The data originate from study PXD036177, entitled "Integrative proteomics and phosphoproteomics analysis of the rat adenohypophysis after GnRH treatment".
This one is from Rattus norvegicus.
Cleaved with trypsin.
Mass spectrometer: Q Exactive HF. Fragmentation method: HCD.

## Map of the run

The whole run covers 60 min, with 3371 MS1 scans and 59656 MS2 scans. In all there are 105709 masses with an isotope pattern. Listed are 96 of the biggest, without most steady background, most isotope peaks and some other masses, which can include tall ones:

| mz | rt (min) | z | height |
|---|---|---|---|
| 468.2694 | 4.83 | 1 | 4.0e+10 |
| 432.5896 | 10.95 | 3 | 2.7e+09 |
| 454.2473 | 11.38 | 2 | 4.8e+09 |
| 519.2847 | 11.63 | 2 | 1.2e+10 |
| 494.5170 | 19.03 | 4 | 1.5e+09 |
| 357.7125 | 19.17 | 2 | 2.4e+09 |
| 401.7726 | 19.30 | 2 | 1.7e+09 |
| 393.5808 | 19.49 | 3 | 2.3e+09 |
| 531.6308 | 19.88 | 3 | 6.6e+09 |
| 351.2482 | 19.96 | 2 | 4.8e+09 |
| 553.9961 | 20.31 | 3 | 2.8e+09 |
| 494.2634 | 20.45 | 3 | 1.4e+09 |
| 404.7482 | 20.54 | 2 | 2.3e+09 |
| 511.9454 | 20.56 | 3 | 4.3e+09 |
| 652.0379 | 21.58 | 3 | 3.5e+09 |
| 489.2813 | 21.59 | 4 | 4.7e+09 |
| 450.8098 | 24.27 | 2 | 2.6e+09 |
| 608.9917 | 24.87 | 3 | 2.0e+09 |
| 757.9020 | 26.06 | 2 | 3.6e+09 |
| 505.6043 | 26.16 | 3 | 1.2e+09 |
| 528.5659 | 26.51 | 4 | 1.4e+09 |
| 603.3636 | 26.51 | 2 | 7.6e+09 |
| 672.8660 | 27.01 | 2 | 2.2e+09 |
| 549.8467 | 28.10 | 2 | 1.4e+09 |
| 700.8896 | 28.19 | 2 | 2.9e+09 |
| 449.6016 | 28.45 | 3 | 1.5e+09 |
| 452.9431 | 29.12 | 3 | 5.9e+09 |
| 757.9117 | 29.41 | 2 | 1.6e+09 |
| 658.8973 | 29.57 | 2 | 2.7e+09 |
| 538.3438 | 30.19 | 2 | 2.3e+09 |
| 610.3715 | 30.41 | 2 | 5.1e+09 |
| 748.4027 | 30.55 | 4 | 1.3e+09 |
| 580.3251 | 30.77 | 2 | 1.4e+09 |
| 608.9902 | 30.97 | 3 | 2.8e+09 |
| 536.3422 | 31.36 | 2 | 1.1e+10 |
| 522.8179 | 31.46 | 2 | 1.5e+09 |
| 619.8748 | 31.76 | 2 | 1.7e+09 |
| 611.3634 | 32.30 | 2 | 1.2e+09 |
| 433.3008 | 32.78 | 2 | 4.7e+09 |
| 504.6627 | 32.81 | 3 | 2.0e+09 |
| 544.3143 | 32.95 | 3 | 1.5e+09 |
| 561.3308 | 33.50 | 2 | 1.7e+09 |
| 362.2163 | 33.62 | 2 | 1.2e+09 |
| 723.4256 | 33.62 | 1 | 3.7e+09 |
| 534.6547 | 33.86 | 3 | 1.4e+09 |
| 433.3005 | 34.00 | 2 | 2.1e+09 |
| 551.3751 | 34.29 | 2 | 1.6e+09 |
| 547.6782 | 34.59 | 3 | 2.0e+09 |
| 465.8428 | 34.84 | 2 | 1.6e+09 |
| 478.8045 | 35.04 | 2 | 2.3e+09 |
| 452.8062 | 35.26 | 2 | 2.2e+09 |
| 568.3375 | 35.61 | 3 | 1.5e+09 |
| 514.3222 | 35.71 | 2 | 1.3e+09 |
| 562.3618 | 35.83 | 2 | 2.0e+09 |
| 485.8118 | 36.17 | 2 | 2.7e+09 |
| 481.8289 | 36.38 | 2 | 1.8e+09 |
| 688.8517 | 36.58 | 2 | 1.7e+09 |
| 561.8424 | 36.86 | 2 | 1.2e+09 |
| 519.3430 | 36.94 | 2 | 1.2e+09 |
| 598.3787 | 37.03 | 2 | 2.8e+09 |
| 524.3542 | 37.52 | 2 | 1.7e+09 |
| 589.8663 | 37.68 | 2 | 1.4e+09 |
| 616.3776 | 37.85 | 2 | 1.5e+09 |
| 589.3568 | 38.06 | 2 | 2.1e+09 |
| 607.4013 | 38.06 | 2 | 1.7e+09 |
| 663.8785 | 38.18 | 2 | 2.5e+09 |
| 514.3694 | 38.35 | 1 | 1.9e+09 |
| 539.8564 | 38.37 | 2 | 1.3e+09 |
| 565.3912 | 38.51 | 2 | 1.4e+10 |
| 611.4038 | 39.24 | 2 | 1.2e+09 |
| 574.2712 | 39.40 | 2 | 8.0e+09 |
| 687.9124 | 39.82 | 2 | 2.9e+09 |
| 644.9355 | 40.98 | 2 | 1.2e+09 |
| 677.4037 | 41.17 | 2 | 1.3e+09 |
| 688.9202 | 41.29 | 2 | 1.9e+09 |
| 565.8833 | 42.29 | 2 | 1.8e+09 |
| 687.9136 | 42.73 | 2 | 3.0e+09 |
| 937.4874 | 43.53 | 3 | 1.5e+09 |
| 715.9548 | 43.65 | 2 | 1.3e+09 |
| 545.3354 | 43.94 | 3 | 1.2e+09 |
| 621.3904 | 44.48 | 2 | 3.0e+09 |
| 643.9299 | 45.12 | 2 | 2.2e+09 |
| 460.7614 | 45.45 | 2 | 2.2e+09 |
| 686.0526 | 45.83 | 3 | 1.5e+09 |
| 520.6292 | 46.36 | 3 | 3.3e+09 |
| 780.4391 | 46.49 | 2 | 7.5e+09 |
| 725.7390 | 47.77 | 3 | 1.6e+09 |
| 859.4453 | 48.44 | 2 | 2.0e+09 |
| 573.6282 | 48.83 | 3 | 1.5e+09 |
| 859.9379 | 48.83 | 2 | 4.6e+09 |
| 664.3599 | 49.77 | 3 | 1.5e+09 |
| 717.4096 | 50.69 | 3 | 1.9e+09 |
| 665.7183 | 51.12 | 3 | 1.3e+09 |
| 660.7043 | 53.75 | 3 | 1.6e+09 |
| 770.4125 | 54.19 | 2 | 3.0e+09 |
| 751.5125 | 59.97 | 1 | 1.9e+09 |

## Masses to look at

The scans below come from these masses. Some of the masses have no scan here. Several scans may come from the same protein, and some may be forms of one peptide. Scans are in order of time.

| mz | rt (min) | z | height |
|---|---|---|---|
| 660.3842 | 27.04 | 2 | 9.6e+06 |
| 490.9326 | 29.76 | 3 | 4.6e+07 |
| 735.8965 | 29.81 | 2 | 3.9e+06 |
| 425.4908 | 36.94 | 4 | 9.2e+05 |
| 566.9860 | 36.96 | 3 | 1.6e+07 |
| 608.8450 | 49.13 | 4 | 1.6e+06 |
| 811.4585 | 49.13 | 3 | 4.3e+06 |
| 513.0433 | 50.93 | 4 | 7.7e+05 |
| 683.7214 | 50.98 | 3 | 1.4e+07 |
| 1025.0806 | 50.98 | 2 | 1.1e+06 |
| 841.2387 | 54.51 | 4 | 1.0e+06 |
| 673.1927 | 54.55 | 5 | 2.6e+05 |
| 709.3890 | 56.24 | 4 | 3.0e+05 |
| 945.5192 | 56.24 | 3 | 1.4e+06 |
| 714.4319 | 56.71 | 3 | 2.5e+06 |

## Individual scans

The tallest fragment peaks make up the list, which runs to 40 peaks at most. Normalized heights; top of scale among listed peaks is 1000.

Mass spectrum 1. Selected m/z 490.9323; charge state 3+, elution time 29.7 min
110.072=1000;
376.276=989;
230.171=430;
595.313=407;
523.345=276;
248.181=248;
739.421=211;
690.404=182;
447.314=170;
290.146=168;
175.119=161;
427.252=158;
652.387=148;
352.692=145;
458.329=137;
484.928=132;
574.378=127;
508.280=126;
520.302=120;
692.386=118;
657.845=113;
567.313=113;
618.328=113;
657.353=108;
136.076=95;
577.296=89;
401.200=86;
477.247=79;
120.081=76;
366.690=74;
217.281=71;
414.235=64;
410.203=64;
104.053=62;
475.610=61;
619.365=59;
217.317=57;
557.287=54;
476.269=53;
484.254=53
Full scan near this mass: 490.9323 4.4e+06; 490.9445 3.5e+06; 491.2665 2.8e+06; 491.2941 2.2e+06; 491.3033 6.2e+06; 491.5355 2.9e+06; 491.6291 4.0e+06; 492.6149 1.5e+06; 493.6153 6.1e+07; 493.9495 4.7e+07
Putative peptide: [+229.1629]-FMSHSEFK[+229.1629] (near certain, 99%)
Ion assignments: imm H = 110.072, y1 = 376.276, intact tag = 230.171, b3 = 595.313, y2 = 523.345, y4 = 739.421, y3 = 652.387, precursor-H2O+++ = 484.928, b2 = 508.280, a3 = 567.313, b3-H2O = 577.296, b5-H2O++ = 401.200, imm F = 120.081, b4++ = 366.690, b5++ = 410.203, imm M = 104.053

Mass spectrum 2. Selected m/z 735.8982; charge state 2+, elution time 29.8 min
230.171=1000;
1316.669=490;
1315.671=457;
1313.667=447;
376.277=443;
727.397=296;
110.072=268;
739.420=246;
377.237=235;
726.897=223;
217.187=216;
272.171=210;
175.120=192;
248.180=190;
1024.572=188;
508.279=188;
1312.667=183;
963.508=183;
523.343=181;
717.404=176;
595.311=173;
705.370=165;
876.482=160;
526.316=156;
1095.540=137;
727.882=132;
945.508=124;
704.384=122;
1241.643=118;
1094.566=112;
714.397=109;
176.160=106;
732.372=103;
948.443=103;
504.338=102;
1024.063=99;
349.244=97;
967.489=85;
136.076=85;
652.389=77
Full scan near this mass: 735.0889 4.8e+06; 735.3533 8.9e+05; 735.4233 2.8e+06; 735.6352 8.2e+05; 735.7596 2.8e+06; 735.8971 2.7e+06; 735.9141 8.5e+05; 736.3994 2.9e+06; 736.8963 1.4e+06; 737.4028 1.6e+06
Same neutral mass as scan 1, in a different charge state and at about the same time. The peaks in common include that scan's b2, b3, y1, y2, y3 and y4.
Putative peptide: [+229.1629]-FMSHSEFK[+229.1629] (near certain, 99%)
Ion assignments: intact tag = 230.171, y1 = 376.277, precursor-H2O++ isotope = 727.397, imm H = 110.072, y4 = 739.420, b1 = 377.237, precursor-H2O++ = 726.897, b2 = 508.279, y6 = 963.508, y2 = 523.343, b3 = 595.311, y5 = 876.482, y6-H2O = 945.508, y7 = 1094.566, b4 = 732.372, b6 = 948.443, a1 = 349.244, y3 = 652.389

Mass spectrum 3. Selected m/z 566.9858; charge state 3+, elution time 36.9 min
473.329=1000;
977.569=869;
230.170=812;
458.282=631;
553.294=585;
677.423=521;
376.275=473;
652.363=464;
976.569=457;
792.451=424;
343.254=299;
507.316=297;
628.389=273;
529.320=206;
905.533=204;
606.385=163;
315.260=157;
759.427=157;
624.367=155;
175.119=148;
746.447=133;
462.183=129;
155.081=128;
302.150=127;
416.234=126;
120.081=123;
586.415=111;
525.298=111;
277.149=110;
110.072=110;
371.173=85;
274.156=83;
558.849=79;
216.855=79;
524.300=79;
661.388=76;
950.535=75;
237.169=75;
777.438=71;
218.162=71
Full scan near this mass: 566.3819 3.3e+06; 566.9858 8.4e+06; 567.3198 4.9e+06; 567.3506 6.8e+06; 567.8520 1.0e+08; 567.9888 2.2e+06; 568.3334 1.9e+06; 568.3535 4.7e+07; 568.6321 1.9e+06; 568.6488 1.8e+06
Putative peptide: [+229.1629]-GEHVPGFC[+57.0215]LPK[+229.1629] (near certain, 99%)
Ion assignments: y2 = 473.329, intact tag = 230.170, b3 = 553.294, y1 = 376.275, b4 = 652.363, a4 = 624.367, y4 = 746.447, int PGFC[+57.0215] = 462.183, int PGF = 302.150, b2 = 416.234, imm F = 120.081, y3 = 586.415, a3 = 525.298, b3++ = 277.149, imm H = 110.072, int C[+57.0215]LP = 371.173, y7++ = 524.300, y6 = 950.535, y2++ = 237.169

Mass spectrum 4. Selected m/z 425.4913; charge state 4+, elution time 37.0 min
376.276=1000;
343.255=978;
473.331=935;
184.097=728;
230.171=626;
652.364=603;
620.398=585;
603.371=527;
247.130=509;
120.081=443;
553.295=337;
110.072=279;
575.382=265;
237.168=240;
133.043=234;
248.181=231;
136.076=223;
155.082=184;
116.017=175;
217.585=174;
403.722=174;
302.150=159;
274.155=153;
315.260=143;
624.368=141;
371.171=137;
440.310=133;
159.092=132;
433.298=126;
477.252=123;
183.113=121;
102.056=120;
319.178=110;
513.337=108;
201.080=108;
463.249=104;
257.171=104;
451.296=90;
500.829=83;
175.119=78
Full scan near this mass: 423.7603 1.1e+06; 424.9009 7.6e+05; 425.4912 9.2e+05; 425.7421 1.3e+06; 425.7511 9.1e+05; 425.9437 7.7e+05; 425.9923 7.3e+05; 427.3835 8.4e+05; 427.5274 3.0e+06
The same neutral mass as scan 3, at another charge and at about the same time. The peaks in common include scan 3's b3, b4, y1, y2 and y2++.
Putative peptide: [+229.1629]-GEHVPGFC[+57.0215]LPK[+229.1629] (near certain, 99%)
Ion assignments: y1 = 376.276, y2 = 473.331, intact tag = 230.171, b4 = 652.364, imm F = 120.081, b3 = 553.295, imm H = 110.072, y2++ = 237.168, imm C(cam) = 133.043, b6++ = 403.722, int PGF = 302.150, a4 = 624.368, b7++ = 477.252, imm E = 102.056

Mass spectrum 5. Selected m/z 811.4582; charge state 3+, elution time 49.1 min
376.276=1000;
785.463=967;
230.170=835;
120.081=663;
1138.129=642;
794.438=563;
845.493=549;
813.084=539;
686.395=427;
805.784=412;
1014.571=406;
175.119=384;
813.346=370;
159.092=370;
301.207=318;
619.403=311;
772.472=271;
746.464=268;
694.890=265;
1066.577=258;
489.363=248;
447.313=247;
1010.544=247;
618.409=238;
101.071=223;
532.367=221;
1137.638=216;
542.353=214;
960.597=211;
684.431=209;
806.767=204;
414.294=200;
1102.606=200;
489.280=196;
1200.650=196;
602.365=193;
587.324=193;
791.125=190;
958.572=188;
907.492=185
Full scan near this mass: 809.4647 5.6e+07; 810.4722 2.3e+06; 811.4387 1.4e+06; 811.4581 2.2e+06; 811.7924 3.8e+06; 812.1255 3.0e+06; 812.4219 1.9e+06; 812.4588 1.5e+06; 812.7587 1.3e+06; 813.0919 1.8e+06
Putative peptide: [+229.1629]-ALQAAIQQLAEAQPEATAK[+229.1629] + a sodium ion in place of a proton (+21.982 Da) (site open) (toss-up, 40%)
Ion assignments: y1 = 376.276, intact tag = 230.170, y6 = 845.493, precursor-NH3+++ = 805.784, b1 = 301.207, y4 = 619.403, y18++ = 1066.577, y2 = 447.313, imm Q = 101.071, b3 = 542.353, b5 = 684.431, b2 = 414.294, y4-NH3 = 602.365

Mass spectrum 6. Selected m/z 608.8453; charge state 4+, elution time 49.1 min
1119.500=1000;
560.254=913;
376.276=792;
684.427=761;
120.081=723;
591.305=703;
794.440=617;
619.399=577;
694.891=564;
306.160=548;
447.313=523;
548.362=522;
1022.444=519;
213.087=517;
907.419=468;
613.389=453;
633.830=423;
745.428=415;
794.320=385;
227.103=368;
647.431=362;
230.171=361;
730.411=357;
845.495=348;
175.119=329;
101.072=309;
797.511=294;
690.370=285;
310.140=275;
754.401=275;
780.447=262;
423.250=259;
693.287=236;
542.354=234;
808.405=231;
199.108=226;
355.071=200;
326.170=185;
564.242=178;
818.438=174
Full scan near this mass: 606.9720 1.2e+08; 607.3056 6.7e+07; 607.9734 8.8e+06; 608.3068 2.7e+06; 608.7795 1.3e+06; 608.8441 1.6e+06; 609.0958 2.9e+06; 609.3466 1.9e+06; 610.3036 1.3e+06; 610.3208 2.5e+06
Putative peptide: [+229.1629]-ALQAAIQQLAEAQPEATAK[+229.1629] + a sodium ion in place of a proton (+21.982 Da) (site open) (very likely, 90%)
Ion assignments: y1 = 376.276, b5 = 684.427, y4 = 619.399, y2 = 447.313, y3 = 548.362, b4 = 613.389, y10++ = 633.830, intact tag = 230.171, y6 = 845.495, imm Q = 101.072, b6 = 797.511, y11++ = 690.370, y12++ = 754.401, y6++ = 423.250, b3 = 542.354, y13++ = 818.438

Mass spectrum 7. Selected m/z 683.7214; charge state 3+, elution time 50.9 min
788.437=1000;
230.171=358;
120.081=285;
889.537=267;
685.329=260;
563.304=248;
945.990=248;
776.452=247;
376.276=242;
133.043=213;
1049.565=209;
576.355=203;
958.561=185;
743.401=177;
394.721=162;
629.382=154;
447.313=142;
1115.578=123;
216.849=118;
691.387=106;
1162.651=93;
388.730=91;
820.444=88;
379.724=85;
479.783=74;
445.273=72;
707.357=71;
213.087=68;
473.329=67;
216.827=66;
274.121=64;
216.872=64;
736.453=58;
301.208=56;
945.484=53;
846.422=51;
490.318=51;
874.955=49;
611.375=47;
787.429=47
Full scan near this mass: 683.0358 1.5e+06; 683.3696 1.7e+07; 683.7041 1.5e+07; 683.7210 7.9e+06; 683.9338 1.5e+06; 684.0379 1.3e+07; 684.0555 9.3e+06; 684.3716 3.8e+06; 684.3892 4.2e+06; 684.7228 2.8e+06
Putative peptide: [+229.1629]-VVNSFLC[+57.0215]LVPDEAK[+229.1629] (near certain, 99%)
Ion assignments: y5 = 788.437, intact tag = 230.171, imm F = 120.081, b6 = 889.537, b5 = 776.452, y1 = 376.276, imm C(cam) = 133.043, b7 = 1049.565, y3 = 576.355, y5++ = 394.721, b4 = 629.382, y2 = 447.313, y4 = 691.387, b8 = 1162.651, int PD = 213.087, int LC[+57.0215] = 274.121, b4-H2O = 611.375

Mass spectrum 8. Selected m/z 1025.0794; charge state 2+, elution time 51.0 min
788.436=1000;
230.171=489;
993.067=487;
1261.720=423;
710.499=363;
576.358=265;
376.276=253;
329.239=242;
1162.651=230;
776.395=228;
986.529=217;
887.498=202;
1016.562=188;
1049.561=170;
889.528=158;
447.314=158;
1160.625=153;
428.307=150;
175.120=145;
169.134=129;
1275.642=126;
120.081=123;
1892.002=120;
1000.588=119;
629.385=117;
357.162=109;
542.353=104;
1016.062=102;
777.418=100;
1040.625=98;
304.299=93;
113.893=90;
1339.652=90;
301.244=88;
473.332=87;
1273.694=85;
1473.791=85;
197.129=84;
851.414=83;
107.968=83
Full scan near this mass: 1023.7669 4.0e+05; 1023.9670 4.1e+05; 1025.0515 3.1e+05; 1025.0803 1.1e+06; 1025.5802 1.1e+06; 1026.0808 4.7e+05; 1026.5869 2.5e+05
Same neutral mass as scan 7, at another charge and at about the same time. The peaks in common include that scan's b4, b6, b7, b8, y1, y2, y3 and y5.
Putative peptide: [+229.1629]-VVNSFLC[+57.0215]LVPDEAK[+229.1629] (near certain, 99%)
Ion assignments: y5 = 788.436, intact tag = 230.171, b9 = 1261.720, y3 = 576.358, y1 = 376.276, b1 = 329.239, b8 = 1162.651, y6 = 887.498, precursor-NH3++ = 1016.562, b7 = 1049.561, b6 = 889.528, y2 = 447.314, y8 = 1160.625, b2 = 428.307, int VP-CO = 169.134, imm F = 120.081, y7 = 1000.588, b4 = 629.385, b3 = 542.353, precursor-H2O++ = 1016.062, a1 = 301.244, y9 = 1273.694, b11 = 1473.791, int VP = 197.129

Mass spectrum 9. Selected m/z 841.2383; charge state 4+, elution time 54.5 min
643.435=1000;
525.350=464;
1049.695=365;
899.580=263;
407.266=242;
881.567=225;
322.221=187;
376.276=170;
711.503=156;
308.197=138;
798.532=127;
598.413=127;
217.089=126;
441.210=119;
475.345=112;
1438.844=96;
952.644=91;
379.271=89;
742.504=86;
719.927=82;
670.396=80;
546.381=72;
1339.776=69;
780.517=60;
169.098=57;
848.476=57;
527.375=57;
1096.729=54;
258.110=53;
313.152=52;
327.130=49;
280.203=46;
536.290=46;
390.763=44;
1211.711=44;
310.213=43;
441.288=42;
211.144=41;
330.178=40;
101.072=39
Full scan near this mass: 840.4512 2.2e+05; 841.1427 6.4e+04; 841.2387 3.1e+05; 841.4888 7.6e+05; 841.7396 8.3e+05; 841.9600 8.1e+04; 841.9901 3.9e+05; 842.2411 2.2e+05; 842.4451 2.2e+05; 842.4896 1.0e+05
Putative peptide: [+229.1629]-LIAALSTPSQQVQESVASC[+57.0215]LPPLVPAVK[+229.1629] (near certain, 99%)
Ion assignments: y4 = 643.435, y8++ = 525.350, y8 = 1049.695, b7 = 899.580, int PPLV = 407.266, b7-H2O = 881.567, y4++ = 322.221, y1 = 376.276, b5 = 711.503, int LPP = 308.197, b6 = 798.532, b4 = 598.413, int PSQQ = 441.210, y2 = 475.345, b12 = 1438.844, y7 = 952.644, y5 = 742.504, y3 = 546.381, b11 = 1339.776, b6-H2O = 780.517, int PA = 169.098, b3 = 527.375, int QE = 258.110, int PSQ = 313.152, b10 = 1211.711, int PLV = 310.213, int LP = 211.144, imm Q = 101.072

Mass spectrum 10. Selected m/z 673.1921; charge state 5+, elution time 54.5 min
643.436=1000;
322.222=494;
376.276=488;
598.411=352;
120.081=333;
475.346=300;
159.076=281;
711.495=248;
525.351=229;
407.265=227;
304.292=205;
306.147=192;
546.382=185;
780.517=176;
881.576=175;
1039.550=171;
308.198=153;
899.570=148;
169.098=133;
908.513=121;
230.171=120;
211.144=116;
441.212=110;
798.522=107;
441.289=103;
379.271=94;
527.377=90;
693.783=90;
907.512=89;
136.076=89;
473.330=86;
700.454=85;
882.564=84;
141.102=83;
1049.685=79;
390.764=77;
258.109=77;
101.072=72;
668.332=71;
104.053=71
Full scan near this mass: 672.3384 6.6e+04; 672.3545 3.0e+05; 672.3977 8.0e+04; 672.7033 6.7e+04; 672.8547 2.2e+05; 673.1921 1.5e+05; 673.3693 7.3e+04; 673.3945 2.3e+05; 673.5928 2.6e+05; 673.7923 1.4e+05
Same neutral mass as scan 9, in a different charge state and at about the same time. Recurring here: scan 9's b7, y1, y2, y3, y4, y4++, y8 and y8++.
Putative peptide: [+229.1629]-LIAALSTPSQQVQESVASC[+57.0215]LPPLVPAVK[+229.1629] (very likely, 90%)
Ion assignments: y4 = 643.436, y4++ = 322.222, y1 = 376.276, b4 = 598.411, y2 = 475.346, int AS = 159.076, b5 = 711.495, y8++ = 525.351, int PPLV = 407.265, y3 = 546.382, b6-H2O = 780.517, b7-H2O = 881.576, int LPP = 308.198, b7 = 899.570, int PA = 169.098, intact tag = 230.171, int LP = 211.144, int PSQQ = 441.212, b6 = 798.522, b3 = 527.377, int PA-CO = 141.102, y8 = 1049.685, int QE = 258.109, imm Q = 101.072, int PSQQVQ = 668.332

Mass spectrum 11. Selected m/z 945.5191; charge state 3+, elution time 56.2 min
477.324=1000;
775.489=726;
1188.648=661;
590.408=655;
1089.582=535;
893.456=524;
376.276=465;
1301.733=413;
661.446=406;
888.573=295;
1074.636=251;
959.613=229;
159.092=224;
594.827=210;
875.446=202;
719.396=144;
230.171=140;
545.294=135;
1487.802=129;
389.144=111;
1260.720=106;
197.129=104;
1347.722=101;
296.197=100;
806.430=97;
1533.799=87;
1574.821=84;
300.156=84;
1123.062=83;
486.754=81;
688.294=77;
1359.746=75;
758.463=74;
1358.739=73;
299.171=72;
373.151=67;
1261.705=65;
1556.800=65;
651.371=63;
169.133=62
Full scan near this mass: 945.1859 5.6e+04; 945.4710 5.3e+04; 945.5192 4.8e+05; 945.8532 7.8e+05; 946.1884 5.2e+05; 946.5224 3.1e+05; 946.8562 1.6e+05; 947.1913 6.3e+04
Putative peptide: [+229.1629]-LFNDSSPVVLGESWDALNAITK[+229.1629] (near certain, 99%)
Ion assignments: y2 = 477.324, y5 = 775.489, b9 = 1188.648, y3 = 590.408, b8 = 1089.582, b6 = 893.456, y1 = 376.276, b10 = 1301.733, y4 = 661.446, y6 = 888.573, y8 = 1074.636, y7 = 959.613, imm W = 159.092, b6-H2O = 875.446, b4 = 719.396, intact tag = 230.171, b12 = 1487.802, int SWD = 389.144, y9 = 1260.720, int PV = 197.129, int PVV = 296.197, b5 = 806.430, y12 = 1533.799, b13 = 1574.821, int LGE = 300.156, b11 isotope = 1359.746, y5-NH3 = 758.463, b11 = 1358.739, int ALN = 299.171, int WDA = 373.151, b13-H2O = 1556.800, int PV-CO = 169.133

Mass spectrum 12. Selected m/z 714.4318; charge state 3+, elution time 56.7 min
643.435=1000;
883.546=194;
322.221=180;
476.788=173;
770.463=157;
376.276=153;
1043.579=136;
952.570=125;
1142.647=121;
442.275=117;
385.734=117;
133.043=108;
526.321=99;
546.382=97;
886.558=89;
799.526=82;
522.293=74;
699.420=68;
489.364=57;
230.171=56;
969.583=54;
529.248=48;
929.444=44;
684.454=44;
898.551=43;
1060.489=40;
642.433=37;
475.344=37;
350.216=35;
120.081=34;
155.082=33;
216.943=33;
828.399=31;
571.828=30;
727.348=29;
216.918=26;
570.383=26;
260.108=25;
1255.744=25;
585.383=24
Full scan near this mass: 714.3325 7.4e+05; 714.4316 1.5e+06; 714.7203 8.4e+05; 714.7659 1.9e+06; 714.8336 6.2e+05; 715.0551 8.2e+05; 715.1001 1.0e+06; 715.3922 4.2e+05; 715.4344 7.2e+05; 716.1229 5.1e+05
Putative peptide: [+229.1629]-VLQEALC[+57.0215]VISGVPGLK[+229.1629] (near certain, 99%)
Ion assignments: y4 = 643.435, b6 = 883.546, y4++ = 322.221, b5 = 770.463, y1 = 376.276, b7 = 1043.579, b8 = 1142.647, imm C(cam) = 133.043, y3 = 546.382, y7 = 886.558, y6 = 799.526, b4 = 699.420, y2 = 489.364, intact tag = 230.171, int PG = 155.082, b3 = 570.383, int C[+57.0215]V = 260.108

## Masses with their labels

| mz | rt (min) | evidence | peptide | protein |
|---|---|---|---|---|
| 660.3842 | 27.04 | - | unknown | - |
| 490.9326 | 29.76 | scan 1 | [+229.1629]-FMSHSEFK[+229.1629] | Gcn1 |
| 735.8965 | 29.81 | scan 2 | [+229.1629]-FMSHSEFK[+229.1629] | Gcn1 |
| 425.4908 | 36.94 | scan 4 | [+229.1629]-GEHVPGFC[+57.0215]LPK[+229.1629] | Gcn1 |
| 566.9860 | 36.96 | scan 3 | [+229.1629]-GEHVPGFC[+57.0215]LPK[+229.1629] | Gcn1 |
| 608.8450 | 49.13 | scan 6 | [+229.1629]-ALQAAIQQLAEAQPEATAK[+229.1629] and a sodium ion in place of a proton (+21.982 Da), position not fixed by the fragments | Gcn1 |
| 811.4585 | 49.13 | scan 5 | [+229.1629]-ALQAAIQQLAEAQPEATAK[+229.1629] and a sodium ion in place of a proton (+21.982 Da), position not fixed by the fragments (only a guess) | Gcn1, if the peptide is right |
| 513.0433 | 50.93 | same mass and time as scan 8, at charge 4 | [+229.1629]-VVNSFLC[+57.0215]LVPDEAK[+229.1629] | Fhip2a |
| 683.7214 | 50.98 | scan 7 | [+229.1629]-VVNSFLC[+57.0215]LVPDEAK[+229.1629] | Fhip2a |
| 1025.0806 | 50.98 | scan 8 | [+229.1629]-VVNSFLC[+57.0215]LVPDEAK[+229.1629] | Fhip2a |
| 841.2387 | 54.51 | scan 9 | [+229.1629]-LIAALSTPSQQVQESVASC[+57.0215]LPPLVPAVK[+229.1629] | Gcn1 |
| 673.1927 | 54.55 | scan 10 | [+229.1629]-LIAALSTPSQQVQESVASC[+57.0215]LPPLVPAVK[+229.1629] | Gcn1 |
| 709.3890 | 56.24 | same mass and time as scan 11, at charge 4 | [+229.1629]-LFNDSSPVVLGESWDALNAITK[+229.1629] | Gcn1 |
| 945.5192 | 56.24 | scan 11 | [+229.1629]-LFNDSSPVVLGESWDALNAITK[+229.1629] | Gcn1 |
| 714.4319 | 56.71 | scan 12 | [+229.1629]-VLQEALC[+57.0215]VISGVPGLK[+229.1629] | Gcn1 |

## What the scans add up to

- Scans 1, 2, 3, 4, 6, 9, 10, 11 and 12: 6 peptides of Stalled ribosome sensor GCN1 (Gcn1, F1LRI5). These scans cover residues 69-87, 252-259, 642-657, 1344-1371, 2200-2221 and 2248-2258 of its 2671 residues. Scan 5 may belong here too.